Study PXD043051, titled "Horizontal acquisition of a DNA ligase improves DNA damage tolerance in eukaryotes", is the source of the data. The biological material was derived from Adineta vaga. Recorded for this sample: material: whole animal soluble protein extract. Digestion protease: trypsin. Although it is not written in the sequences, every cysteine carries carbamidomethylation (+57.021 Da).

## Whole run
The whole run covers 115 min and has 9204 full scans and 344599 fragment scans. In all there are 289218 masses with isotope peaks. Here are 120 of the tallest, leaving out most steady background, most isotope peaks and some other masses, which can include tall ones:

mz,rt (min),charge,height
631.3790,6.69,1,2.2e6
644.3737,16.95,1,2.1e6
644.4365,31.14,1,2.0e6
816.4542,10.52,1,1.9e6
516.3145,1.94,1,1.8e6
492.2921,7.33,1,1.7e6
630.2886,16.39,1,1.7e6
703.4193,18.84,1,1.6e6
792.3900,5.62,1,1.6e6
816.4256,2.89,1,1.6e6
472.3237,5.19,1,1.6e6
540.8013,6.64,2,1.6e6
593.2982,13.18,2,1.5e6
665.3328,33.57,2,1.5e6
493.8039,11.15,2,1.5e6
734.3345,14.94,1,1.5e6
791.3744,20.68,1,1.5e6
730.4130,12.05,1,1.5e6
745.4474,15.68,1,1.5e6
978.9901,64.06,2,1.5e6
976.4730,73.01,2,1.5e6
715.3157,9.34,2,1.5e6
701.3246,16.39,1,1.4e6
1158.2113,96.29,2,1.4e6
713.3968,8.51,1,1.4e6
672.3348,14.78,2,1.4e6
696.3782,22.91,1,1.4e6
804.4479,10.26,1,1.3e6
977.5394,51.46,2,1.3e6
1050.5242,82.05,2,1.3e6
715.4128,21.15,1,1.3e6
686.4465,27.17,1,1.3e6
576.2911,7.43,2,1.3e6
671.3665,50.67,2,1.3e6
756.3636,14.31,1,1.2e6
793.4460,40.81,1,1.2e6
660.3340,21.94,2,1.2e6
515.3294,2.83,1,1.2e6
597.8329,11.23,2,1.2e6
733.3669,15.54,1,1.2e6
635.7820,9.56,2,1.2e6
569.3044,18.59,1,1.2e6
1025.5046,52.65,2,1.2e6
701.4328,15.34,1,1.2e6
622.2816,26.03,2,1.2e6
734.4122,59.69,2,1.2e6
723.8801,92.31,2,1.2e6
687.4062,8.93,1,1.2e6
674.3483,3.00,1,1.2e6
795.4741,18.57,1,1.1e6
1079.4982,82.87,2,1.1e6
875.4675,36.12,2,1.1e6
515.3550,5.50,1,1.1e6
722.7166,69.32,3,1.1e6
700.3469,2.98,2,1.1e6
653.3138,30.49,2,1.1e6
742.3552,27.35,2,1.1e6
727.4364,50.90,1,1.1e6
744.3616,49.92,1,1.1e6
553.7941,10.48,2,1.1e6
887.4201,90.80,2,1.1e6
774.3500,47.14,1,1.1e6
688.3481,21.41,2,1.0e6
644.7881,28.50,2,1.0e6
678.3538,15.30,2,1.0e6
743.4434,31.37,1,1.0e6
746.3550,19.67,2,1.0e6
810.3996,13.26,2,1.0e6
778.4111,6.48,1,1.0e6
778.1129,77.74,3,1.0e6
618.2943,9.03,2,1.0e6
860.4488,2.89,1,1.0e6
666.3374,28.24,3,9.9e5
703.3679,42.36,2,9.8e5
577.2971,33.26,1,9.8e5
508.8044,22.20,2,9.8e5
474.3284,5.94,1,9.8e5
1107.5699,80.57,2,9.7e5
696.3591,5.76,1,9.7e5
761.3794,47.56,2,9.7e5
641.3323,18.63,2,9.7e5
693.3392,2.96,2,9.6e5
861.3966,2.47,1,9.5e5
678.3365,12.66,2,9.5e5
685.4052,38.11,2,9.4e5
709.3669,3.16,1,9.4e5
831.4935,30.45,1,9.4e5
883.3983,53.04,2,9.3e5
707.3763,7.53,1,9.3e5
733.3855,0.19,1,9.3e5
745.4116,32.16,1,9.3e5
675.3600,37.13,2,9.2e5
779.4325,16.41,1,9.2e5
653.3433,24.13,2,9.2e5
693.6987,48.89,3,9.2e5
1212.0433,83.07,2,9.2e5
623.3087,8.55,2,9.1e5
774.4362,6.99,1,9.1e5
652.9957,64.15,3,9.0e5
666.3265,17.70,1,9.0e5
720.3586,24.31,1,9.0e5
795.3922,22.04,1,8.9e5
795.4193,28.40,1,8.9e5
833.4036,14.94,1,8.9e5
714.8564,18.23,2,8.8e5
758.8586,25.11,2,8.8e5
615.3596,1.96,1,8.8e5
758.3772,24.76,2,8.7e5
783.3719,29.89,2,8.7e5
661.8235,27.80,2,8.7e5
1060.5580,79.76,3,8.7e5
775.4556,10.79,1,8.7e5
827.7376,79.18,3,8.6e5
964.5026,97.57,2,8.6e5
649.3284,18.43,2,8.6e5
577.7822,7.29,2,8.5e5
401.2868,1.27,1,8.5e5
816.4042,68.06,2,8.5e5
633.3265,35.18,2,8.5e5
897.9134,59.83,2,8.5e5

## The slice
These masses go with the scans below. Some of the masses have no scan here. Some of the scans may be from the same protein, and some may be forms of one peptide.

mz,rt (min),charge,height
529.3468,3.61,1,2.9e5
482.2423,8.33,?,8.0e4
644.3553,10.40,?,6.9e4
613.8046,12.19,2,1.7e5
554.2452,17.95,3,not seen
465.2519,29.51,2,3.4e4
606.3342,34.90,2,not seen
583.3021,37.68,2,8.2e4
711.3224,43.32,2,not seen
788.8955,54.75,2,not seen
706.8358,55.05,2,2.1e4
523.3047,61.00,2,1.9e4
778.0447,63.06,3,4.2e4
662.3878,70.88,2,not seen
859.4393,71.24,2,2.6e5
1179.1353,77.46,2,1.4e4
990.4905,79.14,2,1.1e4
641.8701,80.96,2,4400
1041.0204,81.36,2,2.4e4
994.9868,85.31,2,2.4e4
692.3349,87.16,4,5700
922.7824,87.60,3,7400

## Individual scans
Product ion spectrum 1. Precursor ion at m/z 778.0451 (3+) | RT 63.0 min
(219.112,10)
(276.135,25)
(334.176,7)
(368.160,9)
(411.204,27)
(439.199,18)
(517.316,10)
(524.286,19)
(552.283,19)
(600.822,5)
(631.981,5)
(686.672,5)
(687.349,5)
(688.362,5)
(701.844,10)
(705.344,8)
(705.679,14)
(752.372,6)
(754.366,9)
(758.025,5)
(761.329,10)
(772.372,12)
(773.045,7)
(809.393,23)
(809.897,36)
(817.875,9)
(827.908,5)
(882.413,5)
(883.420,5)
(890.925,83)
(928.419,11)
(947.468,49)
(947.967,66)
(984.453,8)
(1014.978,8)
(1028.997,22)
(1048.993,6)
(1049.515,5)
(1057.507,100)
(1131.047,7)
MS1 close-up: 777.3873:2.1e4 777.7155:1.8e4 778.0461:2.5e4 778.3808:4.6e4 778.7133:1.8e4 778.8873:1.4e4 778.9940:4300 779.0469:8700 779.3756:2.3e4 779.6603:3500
Best hit: AFGYIYNTSDDRHQFWAIK
Match confidence: high
Peak annotations: 1057.507 = y17++; 890.925 = y14++; 947.967 = y15++ isotope; 947.468 = y15++; 809.897 = y13++ isotope; 411.204 = a4; 276.135 = b3; 809.393 = y13++; 1028.997 = y16++; 552.283 = b5; 524.286 = a5; 439.199 = b4; 705.679 = y17+++ isotope; 772.372 = prec-NH3+++; 219.112 = b2; 701.844 = y11++; 517.316 = y4; 754.366 = y18+++; 368.160 = int. FGY; 705.344 = y17+++; 334.176 = int. GYI; 1131.047 = y18++; 752.372 = y12++; 1048.993 = y17-NH3++; 600.822 = y9++; 882.413 = y14-NH3++

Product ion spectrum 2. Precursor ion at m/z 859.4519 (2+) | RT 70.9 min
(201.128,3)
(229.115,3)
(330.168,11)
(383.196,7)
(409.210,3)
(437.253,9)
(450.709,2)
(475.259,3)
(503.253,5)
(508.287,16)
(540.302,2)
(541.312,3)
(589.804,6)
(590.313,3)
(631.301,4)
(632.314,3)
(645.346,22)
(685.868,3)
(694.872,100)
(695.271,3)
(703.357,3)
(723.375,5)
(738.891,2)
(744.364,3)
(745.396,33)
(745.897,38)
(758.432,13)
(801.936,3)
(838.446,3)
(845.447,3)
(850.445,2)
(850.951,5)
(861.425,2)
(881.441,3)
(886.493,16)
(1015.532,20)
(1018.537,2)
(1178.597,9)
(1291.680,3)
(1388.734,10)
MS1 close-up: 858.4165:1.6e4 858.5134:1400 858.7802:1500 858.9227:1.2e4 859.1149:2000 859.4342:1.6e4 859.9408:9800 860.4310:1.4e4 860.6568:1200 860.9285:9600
Best hit: DITPLYEQIHAYVR
Match confidence: high
Peak annotations: 694.872 = y11++; 745.897 = y12++ isotope; 745.396 = y12++; 645.346 = y5; 1015.532 = y8; 886.493 = y7; 508.287 = y4; 758.432 = y6; 330.168 = b3; 1388.734 = y11; 1178.597 = y9; 437.253 = y3; 589.804 = y9++; 503.253 = int. PLYE; 685.868 = y11-H2O++; 703.357 = b6; 801.936 = y13++; 409.210 = b4-H2O; 229.115 = b2; 632.314 = b11-H2O++; 475.259 = int. TPLY; 1291.680 = y10; 540.302 = b5; 850.445 = prec-H2O++

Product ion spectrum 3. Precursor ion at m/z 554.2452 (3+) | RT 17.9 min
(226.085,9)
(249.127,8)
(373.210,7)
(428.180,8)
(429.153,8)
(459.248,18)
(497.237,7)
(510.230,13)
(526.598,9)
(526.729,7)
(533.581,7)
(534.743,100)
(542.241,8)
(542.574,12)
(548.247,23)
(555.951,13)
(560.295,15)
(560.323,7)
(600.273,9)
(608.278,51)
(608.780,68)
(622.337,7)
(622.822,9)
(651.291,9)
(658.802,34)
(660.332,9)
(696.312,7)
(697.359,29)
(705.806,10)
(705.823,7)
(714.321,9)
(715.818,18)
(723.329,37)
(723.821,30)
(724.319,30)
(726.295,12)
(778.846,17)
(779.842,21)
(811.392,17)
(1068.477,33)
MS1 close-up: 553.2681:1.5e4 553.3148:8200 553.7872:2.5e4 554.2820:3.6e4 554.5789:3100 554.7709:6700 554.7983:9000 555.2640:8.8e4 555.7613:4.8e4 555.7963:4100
Best hit: NTETFPCNHTFHR
Match confidence: high
Peak annotations: 534.743 = y8++; 608.780 = y9++ isotope; 608.278 = y9++; 723.329 = y11++; 658.802 = y10++; 1068.477 = y8; 697.359 = y5; 548.247 = prec-H2O+++; 459.248 = y3; 811.392 = y6; 560.295 = y4; 714.321 = y11-H2O++; 428.180 = b4-H2O

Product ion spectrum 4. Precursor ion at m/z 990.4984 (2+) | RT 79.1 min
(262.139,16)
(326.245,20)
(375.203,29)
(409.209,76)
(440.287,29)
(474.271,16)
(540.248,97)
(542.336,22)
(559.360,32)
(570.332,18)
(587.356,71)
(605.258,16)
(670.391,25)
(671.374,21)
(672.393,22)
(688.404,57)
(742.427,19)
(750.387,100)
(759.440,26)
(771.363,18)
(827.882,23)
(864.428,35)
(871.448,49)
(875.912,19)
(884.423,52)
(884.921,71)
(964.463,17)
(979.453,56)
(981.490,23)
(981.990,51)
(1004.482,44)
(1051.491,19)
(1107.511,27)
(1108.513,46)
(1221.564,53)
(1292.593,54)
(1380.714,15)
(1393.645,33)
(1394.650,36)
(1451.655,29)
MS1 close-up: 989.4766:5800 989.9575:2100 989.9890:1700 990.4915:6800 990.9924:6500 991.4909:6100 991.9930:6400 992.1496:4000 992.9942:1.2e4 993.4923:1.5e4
Best hit: LVLNFTANQDNPIMFDK
Match confidence: high
Peak annotations: 750.387 = y6; 540.248 = y4; 409.209 = y3; 587.356 = b5; 884.921 = y15++ isotope; 688.404 = b6; 979.453 = y8; 1292.593 = y11; 1221.564 = y10; 884.423 = y15++; 981.990 = prec-NH3++; 1394.650 = y12 isotope; 864.428 = y7; 1393.645 = y12; 559.360 = a5; 440.287 = b4; 375.203 = int. LNF; 1107.511 = y9; 759.440 = b7; 670.391 = b6-H2O; 981.490 = prec-H2O++; 827.882 = y14++; 671.374 = b6-NH3; 326.245 = b3; 875.912 = y15-NH3++; 570.332 = b5-NH3; 474.271 = int. VLNF; 262.139 = y2

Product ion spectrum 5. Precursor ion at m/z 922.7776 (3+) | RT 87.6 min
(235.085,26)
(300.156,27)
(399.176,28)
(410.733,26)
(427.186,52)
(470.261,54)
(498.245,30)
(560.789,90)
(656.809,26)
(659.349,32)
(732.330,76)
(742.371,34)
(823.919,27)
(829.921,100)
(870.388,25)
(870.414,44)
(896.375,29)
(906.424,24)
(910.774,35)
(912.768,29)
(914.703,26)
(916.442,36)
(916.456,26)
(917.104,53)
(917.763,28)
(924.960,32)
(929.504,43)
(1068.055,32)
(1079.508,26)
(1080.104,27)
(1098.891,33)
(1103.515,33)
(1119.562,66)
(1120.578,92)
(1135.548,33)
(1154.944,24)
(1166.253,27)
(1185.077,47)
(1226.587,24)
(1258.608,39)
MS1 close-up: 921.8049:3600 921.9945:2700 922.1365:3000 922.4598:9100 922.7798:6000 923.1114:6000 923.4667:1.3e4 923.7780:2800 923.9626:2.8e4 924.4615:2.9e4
Best hit: NHFVIMGIDLWEHAYYPVYENR
Match confidence: low
Peak annotations: 917.104 = prec-NH3+++; 870.414 = y13++; 742.371 = b6; 1103.515 = y8; 498.245 = b4; 399.176 = b3; 235.085 = b2-NH3

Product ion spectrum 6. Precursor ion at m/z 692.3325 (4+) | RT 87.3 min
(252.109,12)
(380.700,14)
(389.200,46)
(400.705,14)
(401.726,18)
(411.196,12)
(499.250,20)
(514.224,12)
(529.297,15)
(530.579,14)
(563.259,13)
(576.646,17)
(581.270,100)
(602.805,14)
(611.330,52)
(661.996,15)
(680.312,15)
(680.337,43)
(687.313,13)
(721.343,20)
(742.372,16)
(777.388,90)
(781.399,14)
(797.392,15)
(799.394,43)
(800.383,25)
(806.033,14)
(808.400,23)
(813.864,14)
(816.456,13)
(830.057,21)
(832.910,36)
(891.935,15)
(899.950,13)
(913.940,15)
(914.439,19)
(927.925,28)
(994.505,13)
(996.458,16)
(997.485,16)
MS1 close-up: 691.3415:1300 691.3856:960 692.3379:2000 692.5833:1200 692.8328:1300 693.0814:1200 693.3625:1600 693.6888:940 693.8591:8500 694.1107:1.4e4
Best hit: NHFVIMGIDLWEHAYYPVYENR
Match confidence: fairly high
Peak annotations: 581.270 = y4; 777.388 = y6; 611.330 = b5; 389.200 = y6++; 680.337 = y5; 799.394 = b7; 927.925 = y14++; 914.439 = b15++ isotope; 742.372 = b6; 913.940 = b15++; 813.864 = y12++; 563.259 = y4-H2O; 252.109 = b2

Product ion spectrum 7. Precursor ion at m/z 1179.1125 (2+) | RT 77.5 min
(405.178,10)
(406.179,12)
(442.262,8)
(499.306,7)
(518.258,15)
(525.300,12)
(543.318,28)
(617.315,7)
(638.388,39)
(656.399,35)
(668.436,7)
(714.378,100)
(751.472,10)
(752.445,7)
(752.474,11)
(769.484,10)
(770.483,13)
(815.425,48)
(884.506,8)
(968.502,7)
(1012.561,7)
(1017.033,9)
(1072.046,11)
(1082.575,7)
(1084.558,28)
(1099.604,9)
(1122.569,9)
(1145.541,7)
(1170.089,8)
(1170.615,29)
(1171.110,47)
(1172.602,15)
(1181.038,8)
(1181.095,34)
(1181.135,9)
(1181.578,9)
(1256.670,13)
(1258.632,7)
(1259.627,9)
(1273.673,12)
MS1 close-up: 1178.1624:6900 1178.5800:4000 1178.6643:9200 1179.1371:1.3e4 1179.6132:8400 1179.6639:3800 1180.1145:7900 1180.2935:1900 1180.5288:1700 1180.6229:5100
Best hit: LTLNTLIDQSSSPSAIPTLDDR
Match confidence: high
Peak annotations: 1171.110 = prec-NH3++ isotope; 638.388 = b6-H2O; 656.399 = b6; 1170.615 = prec-NH3++; 543.318 = b5; 1084.558 = y10; 518.258 = y4; 1273.673 = b12; 525.300 = b5-H2O; 1072.046 = y20++; 405.178 = y3; 769.484 = b7; 751.472 = b7-H2O; 1259.627 = y12 isotope; 1099.604 = b10; 1122.569 = y21++; 884.506 = b8; 1170.089 = prec-H2O++; 442.262 = b4; 1012.561 = b9; 752.445 = b7-NH3; 1258.632 = y12; 1082.575 = b10-NH3

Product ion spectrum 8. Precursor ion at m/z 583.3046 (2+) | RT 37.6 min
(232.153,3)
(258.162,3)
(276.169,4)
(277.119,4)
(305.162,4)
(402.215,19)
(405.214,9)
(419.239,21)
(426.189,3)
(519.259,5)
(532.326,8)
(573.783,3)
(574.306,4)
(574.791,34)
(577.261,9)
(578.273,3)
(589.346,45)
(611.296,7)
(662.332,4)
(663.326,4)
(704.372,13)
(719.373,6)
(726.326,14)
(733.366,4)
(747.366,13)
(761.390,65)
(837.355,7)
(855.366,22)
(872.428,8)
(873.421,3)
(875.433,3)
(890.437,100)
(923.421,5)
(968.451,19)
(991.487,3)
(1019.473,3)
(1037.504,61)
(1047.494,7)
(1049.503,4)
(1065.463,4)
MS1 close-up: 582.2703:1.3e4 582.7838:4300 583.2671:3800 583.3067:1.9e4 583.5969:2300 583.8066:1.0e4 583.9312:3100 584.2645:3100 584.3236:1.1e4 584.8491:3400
Best hit: KFEGDGLPFR
Match confidence: high
Peak annotations: 890.437 = y8; 761.390 = y7; 1037.504 = y9; 589.346 = y5; 574.791 = prec-NH3++; 419.239 = y3; 402.215 = y3-NH3; 704.372 = y6; 747.366 = b7; 405.214 = b3; 577.261 = b5; 532.326 = y4; 872.428 = y8-H2O; 719.373 = a7; 519.259 = y9++; 276.169 = b2; 277.119 = int. FE; 305.162 = y2-NH3; 258.162 = b2-H2O; 991.487 = b9

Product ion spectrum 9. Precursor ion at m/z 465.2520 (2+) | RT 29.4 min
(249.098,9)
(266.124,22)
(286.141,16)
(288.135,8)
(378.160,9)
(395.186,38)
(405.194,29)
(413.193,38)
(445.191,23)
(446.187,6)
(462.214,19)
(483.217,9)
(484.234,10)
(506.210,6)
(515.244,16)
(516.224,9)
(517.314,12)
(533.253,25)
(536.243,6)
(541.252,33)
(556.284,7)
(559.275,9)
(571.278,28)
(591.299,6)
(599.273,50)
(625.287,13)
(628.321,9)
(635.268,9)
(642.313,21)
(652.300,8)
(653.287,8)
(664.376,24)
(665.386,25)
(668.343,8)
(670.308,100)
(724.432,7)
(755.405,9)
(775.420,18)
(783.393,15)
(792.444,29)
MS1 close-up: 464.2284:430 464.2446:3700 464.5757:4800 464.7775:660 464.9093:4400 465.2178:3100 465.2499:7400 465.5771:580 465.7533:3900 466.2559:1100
Best hit: HQFWAIK
Match confidence: high
Peak annotations: 670.308 = b5; 599.273 = b4; 413.193 = b3; 395.186 = b3-H2O; 405.194 = int. FWA; 792.444 = y6; 571.278 = a4; 533.253 = int. QFWA; 664.376 = y5; 266.124 = b2; 642.313 = a5; 462.214 = int. QFW; 775.420 = y6-NH3; 783.393 = b6; 517.314 = y4; 249.098 = b2-NH3; 652.300 = b5-H2O; 653.287 = b5-NH3

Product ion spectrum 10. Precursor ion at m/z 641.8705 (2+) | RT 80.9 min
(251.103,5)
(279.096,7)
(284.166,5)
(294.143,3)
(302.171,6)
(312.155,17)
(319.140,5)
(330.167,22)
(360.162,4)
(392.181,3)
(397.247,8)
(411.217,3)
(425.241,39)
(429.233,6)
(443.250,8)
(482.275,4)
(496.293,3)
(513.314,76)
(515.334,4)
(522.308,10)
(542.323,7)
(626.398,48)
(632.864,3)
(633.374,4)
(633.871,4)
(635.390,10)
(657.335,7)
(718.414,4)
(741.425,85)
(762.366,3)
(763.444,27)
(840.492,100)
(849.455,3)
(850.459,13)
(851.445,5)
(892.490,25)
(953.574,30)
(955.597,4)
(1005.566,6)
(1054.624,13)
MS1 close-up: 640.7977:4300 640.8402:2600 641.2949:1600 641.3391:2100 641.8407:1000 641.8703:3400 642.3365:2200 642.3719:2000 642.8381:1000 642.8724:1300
Best hit: DLTLVDLPGIAR
Match confidence: high
Peak annotations: 840.492 = y8; 741.425 = y7; 513.314 = y5; 626.398 = y6; 425.241 = b4-H2O; 953.574 = y9; 330.167 = b3; 312.155 = b3-H2O; 1054.624 = y10; 443.250 = b4; 542.323 = b5; 429.233 = int. TLVD; 302.171 = a3; 632.864 = prec-H2O++

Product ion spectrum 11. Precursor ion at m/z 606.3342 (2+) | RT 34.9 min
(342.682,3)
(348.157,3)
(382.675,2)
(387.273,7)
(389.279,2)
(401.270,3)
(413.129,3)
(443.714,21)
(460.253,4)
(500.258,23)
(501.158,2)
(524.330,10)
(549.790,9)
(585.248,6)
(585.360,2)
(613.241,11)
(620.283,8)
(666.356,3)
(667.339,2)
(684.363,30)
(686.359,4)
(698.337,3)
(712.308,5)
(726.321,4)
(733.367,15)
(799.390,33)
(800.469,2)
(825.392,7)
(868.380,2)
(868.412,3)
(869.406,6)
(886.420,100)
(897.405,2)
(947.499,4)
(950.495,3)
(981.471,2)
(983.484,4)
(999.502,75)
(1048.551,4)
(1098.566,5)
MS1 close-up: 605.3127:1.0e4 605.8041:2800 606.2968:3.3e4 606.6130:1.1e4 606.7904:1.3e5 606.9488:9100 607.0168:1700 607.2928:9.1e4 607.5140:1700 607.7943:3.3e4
Best hit: LVISDCHLVR
Match confidence: fairly high
Could also be: IVISDCHLVR (very low)
The I/L forms fit the peaks equally well.
Peak annotations (best match): 886.420 = y7; 999.502 = y8; 799.390 = y6; 684.363 = y5; 500.258 = y8++; 443.714 = y7++; 524.330 = y4; 549.790 = y9++; 387.273 = y3; 825.392 = b7; 869.406 = y7-NH3; 1098.566 = y9; 342.682 = y5++; 868.412 = y7-H2O; 667.339 = y5-NH3

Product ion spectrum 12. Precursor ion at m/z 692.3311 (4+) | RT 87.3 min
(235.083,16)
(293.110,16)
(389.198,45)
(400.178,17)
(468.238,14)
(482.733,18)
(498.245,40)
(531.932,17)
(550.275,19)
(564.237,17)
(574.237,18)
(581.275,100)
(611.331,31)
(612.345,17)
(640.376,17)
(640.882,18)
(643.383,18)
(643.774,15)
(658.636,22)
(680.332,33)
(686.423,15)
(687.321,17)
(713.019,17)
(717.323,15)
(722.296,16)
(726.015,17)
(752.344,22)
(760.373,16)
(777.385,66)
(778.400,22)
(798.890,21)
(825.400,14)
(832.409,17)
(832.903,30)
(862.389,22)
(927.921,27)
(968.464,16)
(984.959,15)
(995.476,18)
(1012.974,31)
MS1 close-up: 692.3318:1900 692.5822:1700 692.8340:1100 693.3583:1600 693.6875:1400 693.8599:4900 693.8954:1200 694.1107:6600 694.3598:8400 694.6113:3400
The same precursor as scan 6 and at about the same time. Recurring here: scan 6's b5, y4, y5, y6, y6++ and y14++.
Best hit: NHFVIMGIDLWEHAYYPVYENR
Match confidence: fairly high
Peak annotations: 581.275 = y4; 777.385 = y6; 389.198 = y6++; 498.245 = b4; 680.332 = y5; 1012.974 = y16++; 611.331 = b5; 832.903 = b14++ isotope; 927.921 = y14++; 995.476 = b16++; 564.237 = y4-NH3; 832.409 = b14++; 235.083 = b2-NH3; 760.373 = y6-NH3

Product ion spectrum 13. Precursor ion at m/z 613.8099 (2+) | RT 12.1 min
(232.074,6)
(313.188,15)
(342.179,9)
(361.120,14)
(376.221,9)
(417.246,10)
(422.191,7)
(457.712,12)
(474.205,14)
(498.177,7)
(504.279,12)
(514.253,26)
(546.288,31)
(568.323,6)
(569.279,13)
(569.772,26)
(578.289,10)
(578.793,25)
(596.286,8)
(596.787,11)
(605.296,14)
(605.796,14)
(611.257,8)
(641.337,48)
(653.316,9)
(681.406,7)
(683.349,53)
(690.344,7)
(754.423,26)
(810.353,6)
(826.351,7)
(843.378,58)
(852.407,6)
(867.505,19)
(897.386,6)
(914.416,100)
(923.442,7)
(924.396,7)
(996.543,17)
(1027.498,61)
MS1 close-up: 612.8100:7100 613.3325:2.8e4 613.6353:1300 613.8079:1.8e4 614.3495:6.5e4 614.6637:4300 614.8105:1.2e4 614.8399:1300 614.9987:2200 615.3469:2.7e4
Best hit: AQIACHEIER
Match confidence: fairly high
Peak annotations: 914.416 = y7; 1027.498 = y8; 843.378 = y6; 683.349 = y5; 546.288 = y4; 569.772 = y9-NH3++; 514.253 = y8++; 313.188 = b3; 569.279 = y9-H2O++; 457.712 = y7++; 578.289 = y9++; 417.246 = y3; 342.179 = y5++; 498.177 = int. ACHE; 826.351 = y6-NH3; 923.442 = b8; 422.191 = y6++; 810.353 = b7; 232.074 = int. AC; 897.386 = y7-NH3

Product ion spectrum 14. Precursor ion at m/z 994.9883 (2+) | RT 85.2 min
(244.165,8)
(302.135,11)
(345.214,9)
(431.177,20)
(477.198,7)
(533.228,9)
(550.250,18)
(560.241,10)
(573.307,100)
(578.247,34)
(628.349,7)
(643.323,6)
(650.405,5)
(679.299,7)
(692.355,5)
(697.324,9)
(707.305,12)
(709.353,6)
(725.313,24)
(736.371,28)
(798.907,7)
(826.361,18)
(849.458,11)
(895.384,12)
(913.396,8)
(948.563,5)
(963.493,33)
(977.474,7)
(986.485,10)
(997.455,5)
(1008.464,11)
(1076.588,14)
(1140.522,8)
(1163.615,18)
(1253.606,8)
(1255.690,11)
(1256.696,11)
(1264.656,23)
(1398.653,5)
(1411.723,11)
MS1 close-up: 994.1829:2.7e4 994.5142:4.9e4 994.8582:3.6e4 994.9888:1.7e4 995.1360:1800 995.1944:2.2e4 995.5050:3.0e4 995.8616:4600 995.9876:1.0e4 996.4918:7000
Best hit: TAEQFFTSIDLYPMTPK
Match confidence: fairly high
Peak annotations: 573.307 = y5; 736.371 = y6; 895.384 = b8-NH3; 707.305 = b6-NH3; 849.458 = y7; 302.135 = b3; 1008.464 = b9-NH3; 560.241 = b5-NH3; 986.485 = prec-NH3++; 345.214 = y3; 1253.606 = b11; 1140.522 = b10; 244.165 = y2; 1398.653 = b12-H2O

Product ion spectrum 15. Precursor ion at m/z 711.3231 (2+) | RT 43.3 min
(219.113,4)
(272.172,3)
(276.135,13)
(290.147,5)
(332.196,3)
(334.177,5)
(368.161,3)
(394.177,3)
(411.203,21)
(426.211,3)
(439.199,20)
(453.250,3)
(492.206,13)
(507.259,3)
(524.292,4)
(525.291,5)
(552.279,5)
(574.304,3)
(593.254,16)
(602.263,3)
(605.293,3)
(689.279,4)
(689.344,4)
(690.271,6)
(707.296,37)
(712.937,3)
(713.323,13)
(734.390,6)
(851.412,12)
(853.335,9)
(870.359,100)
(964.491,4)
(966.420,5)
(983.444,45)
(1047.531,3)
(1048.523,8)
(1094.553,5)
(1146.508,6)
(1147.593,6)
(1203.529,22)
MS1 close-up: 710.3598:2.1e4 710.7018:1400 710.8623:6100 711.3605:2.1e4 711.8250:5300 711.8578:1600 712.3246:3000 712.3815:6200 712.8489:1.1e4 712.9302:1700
Relative to scan 1, the neutral mass is about 910.48 Da lighter. Recurring here: that scan's b2, b3, b4 and b5. Moved by the same mass, divided by the ion's charge: scan 1's y17++ to 602.263 (y10++ here).
Best hit: AFGYIYNTSDDR
Match confidence: high
Peak annotations: 870.359 = y7; 983.444 = y8; 707.296 = y6; 1203.529 = y10; 411.203 = a4; 439.199 = b4; 593.254 = y5; 492.206 = y4; 276.135 = b3; 853.335 = y7-NH3; 1146.508 = y9; 690.271 = y6-NH3; 290.147 = y2; 966.420 = y8-NH3; 334.177 = int. GYI; 552.279 = b5; 689.279 = y6-H2O; 219.113 = b2; 368.161 = int. FGY; 602.263 = y10++

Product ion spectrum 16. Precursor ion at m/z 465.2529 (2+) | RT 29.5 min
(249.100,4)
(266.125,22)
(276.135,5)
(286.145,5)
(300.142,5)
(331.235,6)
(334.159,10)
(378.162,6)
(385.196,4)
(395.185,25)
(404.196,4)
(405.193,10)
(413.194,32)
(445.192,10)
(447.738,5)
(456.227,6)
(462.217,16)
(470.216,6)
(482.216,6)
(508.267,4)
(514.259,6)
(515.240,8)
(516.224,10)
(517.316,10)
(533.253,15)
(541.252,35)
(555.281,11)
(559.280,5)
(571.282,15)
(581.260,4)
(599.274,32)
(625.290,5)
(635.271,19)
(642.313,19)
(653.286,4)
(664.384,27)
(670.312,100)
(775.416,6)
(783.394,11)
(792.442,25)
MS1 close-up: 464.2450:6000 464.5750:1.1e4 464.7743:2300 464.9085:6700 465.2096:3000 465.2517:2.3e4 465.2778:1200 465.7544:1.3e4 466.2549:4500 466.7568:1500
The same precursor as scan 9 and at about the same time. The peaks in common include scan 9's b2, b3, b4, b5, b6, y4, y5 and y6.
Best hit: HQFWAIK
Match confidence: fairly high
Peak annotations: 670.312 = b5; 413.194 = b3; 599.274 = b4; 664.384 = y5; 792.442 = y6; 395.185 = b3-H2O; 266.125 = b2; 642.313 = a5; 462.217 = int. QFW; 571.282 = a4; 533.253 = int. QFWA; 783.394 = b6; 405.193 = int. FWA; 517.316 = y4; 331.235 = y3; 775.416 = y6-NH3; 276.135 = int. QF; 300.142 = b4++; 581.260 = b4-H2O; 653.286 = b5-NH3; 385.196 = a3; 249.100 = b2-NH3

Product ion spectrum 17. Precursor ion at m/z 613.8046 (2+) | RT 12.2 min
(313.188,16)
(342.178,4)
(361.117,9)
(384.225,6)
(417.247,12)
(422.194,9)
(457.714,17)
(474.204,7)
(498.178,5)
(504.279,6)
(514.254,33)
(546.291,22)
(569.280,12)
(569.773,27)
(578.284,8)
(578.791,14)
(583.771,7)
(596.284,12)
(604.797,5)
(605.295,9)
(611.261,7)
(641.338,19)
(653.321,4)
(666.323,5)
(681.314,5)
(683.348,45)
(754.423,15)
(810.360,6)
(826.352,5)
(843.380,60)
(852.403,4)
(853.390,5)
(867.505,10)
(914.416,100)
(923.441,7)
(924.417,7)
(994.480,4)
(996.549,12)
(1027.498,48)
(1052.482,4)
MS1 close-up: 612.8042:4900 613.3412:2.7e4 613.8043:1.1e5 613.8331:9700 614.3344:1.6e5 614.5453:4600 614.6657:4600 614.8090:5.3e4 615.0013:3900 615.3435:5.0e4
The same precursor as scan 13 and at about the same time. Shared peaks include that scan's y5++, y6, y6++, y7, y7++, y8, y8++ and y9++.
Best hit: AQIACHEIER
Match confidence: high
Peak annotations: 914.416 = y7; 843.380 = y6; 1027.498 = y8; 683.348 = y5; 514.254 = y8++; 569.773 = y9-NH3++; 546.291 = y4; 457.714 = y7++; 313.188 = b3; 569.280 = y9-H2O++; 417.247 = y3; 422.194 = y6++; 578.284 = y9++; 923.441 = b8; 810.360 = b7; 384.225 = b4; 666.323 = y5-NH3; 826.352 = y6-NH3; 604.797 = prec-H2O++; 681.314 = b6; 498.178 = int. ACHE; 653.321 = a6; 1052.482 = b9; 342.178 = y5++

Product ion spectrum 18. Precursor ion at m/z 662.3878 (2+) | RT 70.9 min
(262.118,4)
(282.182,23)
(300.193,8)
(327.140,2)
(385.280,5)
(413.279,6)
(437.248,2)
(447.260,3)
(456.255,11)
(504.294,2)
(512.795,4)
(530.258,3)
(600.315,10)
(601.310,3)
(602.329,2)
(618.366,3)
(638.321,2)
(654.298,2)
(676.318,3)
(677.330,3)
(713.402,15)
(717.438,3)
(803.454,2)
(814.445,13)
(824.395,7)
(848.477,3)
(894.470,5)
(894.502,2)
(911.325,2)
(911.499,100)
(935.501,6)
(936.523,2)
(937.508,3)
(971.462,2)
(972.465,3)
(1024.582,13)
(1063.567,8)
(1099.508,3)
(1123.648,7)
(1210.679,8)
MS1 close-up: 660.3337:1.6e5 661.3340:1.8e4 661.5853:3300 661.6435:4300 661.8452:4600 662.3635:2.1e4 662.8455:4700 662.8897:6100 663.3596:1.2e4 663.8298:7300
Best hit: ISVLPTIYYVR
Match confidence: high
Peak annotations: 911.499 = y7; 282.182 = b3-H2O; 713.402 = y5; 1024.582 = y8; 814.445 = y6; 456.255 = y7++; 600.315 = y4; 1210.679 = y10; 300.193 = b3; 1123.648 = y9; 413.279 = b4; 385.280 = a4; 894.470 = y7-NH3; 512.795 = y8++; 437.248 = y3; 638.321 = int. PTIYY

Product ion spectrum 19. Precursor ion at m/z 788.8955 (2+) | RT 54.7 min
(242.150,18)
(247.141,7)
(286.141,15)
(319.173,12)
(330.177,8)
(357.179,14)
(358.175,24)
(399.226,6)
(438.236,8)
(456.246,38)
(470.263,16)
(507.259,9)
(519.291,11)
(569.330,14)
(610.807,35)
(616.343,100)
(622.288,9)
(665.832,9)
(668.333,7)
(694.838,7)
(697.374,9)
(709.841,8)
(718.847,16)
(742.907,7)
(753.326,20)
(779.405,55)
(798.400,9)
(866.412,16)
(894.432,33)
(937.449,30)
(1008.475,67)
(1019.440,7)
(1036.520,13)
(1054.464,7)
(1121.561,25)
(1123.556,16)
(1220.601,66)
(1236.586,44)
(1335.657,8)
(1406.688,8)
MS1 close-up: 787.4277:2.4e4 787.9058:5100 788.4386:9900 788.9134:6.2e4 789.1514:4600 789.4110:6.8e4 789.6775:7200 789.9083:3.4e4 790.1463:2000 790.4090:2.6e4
Best hit: VAAVDINDYPSLSGR
Match confidence: fairly high
Peak annotations: 616.343 = y6; 1008.475 = y9; 779.405 = y7; 1236.586 = y11; 456.246 = b5; 894.432 = y8; 1121.561 = y10; 242.150 = b3; 286.141 = int. AVD; 569.330 = b6; 357.179 = int. AAVD; 319.173 = y3; 519.291 = y5; 798.400 = b8; 1406.688 = y13; 438.236 = b5-H2O; 1335.657 = y12; 694.838 = y13-H2O++; 668.333 = y12++; 399.226 = int. AVDI

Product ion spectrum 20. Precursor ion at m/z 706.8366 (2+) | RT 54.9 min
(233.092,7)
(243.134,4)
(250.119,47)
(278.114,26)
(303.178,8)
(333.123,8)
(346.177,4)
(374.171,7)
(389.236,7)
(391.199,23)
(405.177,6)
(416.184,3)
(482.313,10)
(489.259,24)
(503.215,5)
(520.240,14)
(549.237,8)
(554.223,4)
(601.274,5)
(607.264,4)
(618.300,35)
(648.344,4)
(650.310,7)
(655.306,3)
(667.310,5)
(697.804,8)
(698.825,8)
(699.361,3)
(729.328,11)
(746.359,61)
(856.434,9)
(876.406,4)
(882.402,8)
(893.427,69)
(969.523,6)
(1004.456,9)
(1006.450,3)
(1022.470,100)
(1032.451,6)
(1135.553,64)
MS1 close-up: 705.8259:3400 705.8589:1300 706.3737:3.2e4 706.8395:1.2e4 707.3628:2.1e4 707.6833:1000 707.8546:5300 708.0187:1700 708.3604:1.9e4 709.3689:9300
Best hit: NYIEFQEWQR
Match confidence: high
Peak annotations: 1022.470 = y7; 893.427 = y6; 1135.553 = y8; 746.359 = y5; 250.119 = a2; 618.300 = y4; 278.114 = b2; 489.259 = y3; 391.199 = b3; 520.240 = b4; 729.328 = y5-NH3; 1004.456 = y7-H2O; 303.178 = y2; 374.171 = b3-NH3; 405.177 = int. EFQ; 503.215 = b4-NH3; 601.274 = y4-NH3; 667.310 = b5; 243.134 = int. IE; 876.406 = y6-NH3

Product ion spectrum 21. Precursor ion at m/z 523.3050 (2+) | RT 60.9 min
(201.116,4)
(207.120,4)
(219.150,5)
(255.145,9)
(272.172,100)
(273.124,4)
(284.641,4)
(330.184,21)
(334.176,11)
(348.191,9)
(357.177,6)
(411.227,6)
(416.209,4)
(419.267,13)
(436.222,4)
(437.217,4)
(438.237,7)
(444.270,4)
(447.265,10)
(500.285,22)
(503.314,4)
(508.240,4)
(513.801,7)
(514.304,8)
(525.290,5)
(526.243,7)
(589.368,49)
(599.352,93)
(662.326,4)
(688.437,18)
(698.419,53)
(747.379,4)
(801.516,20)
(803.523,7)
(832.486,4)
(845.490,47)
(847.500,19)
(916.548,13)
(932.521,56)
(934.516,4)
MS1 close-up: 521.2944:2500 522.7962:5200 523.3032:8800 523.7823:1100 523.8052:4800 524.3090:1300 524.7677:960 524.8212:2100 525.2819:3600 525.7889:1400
Best hit: ISFVVIDPR
Match confidence: high
Peak annotations: 272.172 = y2; 599.352 = y5; 932.521 = y8; 698.419 = y6; 845.490 = y7; 500.285 = y4; 330.184 = b3-H2O; 419.267 = a4; 334.176 = int. SFV; 447.265 = b4; 255.145 = y2-NH3; 348.191 = b3; 514.304 = prec-H2O++

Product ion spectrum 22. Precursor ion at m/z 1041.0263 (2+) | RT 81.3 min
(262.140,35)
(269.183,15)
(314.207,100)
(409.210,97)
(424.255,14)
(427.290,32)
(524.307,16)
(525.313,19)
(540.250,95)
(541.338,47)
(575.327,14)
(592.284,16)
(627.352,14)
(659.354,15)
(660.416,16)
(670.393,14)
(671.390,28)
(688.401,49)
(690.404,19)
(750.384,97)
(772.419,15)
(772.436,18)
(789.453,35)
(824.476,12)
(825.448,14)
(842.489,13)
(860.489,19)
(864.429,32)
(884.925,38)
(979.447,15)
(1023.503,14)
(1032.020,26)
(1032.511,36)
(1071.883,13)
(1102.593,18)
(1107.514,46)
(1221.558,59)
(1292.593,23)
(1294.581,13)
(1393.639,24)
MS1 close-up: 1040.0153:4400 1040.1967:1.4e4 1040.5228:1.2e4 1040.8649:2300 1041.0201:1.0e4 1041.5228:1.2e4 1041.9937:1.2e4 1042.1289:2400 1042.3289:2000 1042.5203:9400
Compared with scan 4, this peptide measures about 101.06 Da heavier. Shared peaks include scan 4's y4, y6, y7, y8, y9, y10, y11 and y12. Shifted by that mass: scan 4's b3 to 427.290 (b4 here), b4 to 541.338 (b5 here), b5 to 688.401 (b6 here), b6 to 789.453 (b7 here), b7 to 860.489 (b8 here).
Best hit: TLVLNFTANQDNPIMFDK
Match confidence: high
Peak annotations: 314.207 = b3; 750.384 = y6; 409.210 = y3; 540.250 = y4; 1221.558 = y10; 688.401 = b6; 541.338 = b5; 1107.514 = y9; 1032.511 = prec-NH3++; 789.453 = b7; 262.140 = y2; 427.290 = b4; 864.429 = y7; 1032.020 = prec-H2O++; 1393.639 = y12; 1292.593 = y11; 860.489 = b8; 1102.593 = b10; 524.307 = b5-NH3; 772.419 = b7-NH3; 979.447 = y8; 670.393 = b6-H2O

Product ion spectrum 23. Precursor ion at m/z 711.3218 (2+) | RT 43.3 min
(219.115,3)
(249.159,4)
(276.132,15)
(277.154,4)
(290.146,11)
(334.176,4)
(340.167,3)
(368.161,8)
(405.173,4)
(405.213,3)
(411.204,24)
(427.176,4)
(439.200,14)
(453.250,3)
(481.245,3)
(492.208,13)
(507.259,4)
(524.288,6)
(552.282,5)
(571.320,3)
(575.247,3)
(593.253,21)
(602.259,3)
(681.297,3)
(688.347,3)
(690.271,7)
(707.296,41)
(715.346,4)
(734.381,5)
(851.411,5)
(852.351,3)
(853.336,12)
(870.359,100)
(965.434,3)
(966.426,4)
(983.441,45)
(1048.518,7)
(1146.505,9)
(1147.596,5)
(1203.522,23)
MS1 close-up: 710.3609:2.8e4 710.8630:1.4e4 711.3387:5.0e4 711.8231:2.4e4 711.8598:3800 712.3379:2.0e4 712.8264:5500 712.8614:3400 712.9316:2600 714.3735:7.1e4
The same precursor as scan 15 and at about the same time. Shared peaks include scan 15's y2, y4, y5, y6, y7, y8, y9 and y10.
Best hit: AFGYIYNTSDDR
Match confidence: high
Peak annotations: 870.359 = y7; 983.441 = y8; 707.296 = y6; 411.204 = a4; 1203.522 = y10; 593.253 = y5; 276.132 = b3; 439.200 = b4; 492.208 = y4; 853.336 = y7-NH3; 290.146 = y2; 1146.505 = y9; 368.161 = int. FGY; 690.271 = y6-NH3; 524.288 = a5; 552.282 = b5; 966.426 = y8-NH3; 334.176 = int. GYI; 715.346 = b6; 277.154 = int. YI; 405.173 = y3; 249.159 = int. YI-CO; 852.351 = y7-H2O; 481.245 = int. FGYI; 965.434 = y8-H2O; 219.115 = b2; 575.247 = y5-H2O

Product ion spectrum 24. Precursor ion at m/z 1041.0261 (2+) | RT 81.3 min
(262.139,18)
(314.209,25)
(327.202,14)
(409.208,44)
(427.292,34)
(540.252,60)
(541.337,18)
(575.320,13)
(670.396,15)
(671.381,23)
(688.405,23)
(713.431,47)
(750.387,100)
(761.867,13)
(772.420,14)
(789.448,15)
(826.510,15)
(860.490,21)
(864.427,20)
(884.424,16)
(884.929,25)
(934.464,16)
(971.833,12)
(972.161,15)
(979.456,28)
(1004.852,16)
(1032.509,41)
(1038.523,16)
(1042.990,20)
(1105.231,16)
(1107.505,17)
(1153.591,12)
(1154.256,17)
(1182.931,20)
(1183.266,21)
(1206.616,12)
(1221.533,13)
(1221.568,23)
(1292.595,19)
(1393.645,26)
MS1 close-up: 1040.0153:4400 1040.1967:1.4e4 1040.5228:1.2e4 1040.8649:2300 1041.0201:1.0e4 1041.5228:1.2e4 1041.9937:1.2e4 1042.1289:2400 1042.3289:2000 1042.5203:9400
Same precursor as scan 22 and at about the same time. Shared peaks include scan 22's y4, y6, y7, y8, y9, y10, y11 and y12.
Best hit: TLVLNFTANQDNPIMFDK
Match confidence: high
Peak annotations: 750.387 = y6; 540.252 = y4; 409.208 = y3; 1032.509 = prec-NH3++; 427.292 = b4; 979.456 = y8; 1393.645 = y12; 884.929 = y15++ isotope; 314.209 = b3; 671.381 = b6-NH3; 1221.568 = y10; 688.405 = b6; 860.490 = b8; 864.427 = y7; 1292.595 = y11; 541.337 = b5; 262.139 = y2; 1107.505 = y9; 884.424 = y15++; 789.448 = b7; 670.396 = b6-H2O; 327.202 = int. VLN; 772.420 = b7-NH3; 761.867 = y13-H2O++

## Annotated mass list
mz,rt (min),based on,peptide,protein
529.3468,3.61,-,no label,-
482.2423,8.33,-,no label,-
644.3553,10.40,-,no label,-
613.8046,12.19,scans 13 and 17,AQIACHEIER,Angiotensin-converting enzyme (A0A815NUQ9)
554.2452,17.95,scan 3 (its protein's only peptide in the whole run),NTETFPCNHTFHR,RING-type domain-containing protein (A0A814UCE9) (rests on one peptide)
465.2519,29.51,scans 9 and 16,HQFWAIK,Angiotensin-converting enzyme (A0A815NUQ9)
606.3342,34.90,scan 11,LVISDCHLVR,RUN domain-containing protein (A0A818GQU9)
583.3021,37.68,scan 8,KFEGDGLPFR,Angiotensin-converting enzyme (A0A815NUQ9)
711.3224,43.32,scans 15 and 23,AFGYIYNTSDDR,Angiotensin-converting enzyme (A0A815NUQ9)
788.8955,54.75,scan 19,VAAVDINDYPSLSGR,Thioredoxin domain-containing protein (A0A814ZK28)
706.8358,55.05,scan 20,NYIEFQEWQR,Thioredoxin domain-containing protein (A0A814ZK28)
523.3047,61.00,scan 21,ISFVVIDPR,Angiotensin-converting enzyme (A0A815NUQ9)
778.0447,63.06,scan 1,AFGYIYNTSDDRHQFWAIK,Angiotensin-converting enzyme (A0A815NUQ9)
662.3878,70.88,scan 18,ISVLPTIYYVR,Thioredoxin domain-containing protein (A0A814ZK28)
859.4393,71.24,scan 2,DITPLYEQIHAYVR,Angiotensin-converting enzyme (A0A815NUQ9)
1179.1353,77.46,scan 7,LTLNTLIDQSSSPSAIPTLDDR,RUN domain-containing protein (A0A818GQU9)
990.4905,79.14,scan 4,LVLNFTANQDNPIMFDK,Superoxide dismutase (A0A816CTV3)
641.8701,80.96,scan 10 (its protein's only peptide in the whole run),DLTLVDLPGIAR,Uncharacterized protein (A0A813XJN8) (rests on one peptide)
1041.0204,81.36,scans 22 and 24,TLVLNFTANQDNPIMFDK,Superoxide dismutase (A0A816CTV3)
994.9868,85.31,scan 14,TAEQFFTSIDLYPMTPK,a variant or close relative of Angiotensin-converting enzyme (A0A815NUQ9)
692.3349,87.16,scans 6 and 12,NHFVIMGIDLWEHAYYPVYENR,Superoxide dismutase (A0A816CTV3)
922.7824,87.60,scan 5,NHFVIMGIDLWEHAYYPVYENR (uncertain),"Superoxide dismutase (A0A816CTV3), if the peptide is right"

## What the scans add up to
- Scans 1, 2, 8, 9, 13, 14, 15, 16, 17, 21 and 23: 8 peptides of Angiotensin-converting enzyme (EDS130_LOCUS38768, A0A815NUQ9, Adineta ricciae) or of its close relatives.
- Scans 4, 6, 12, 22 and 24: 3 peptides of Superoxide dismutase (XAT740_LOCUS50833, A0A816CTV3, Adineta ricciae). These scans cover residues 175-214 of its 245 residues. Scan 5 may belong here too.
- Scans 7 and 11: 2 peptides of RUN domain-containing protein (OKA104_LOCUS1225, A0A818GQU9, Adineta steineri). These scans cover residues 25-46 and 128-137 of its 450 residues.
- Scans 18, 19 and 20: 3 peptides of Thioredoxin domain-containing protein (XAT740_LOCUS25862, A0A814ZK28, Adineta ricciae). These scans cover residues 73-87, 90-100 and 118-127 of its 321 residues.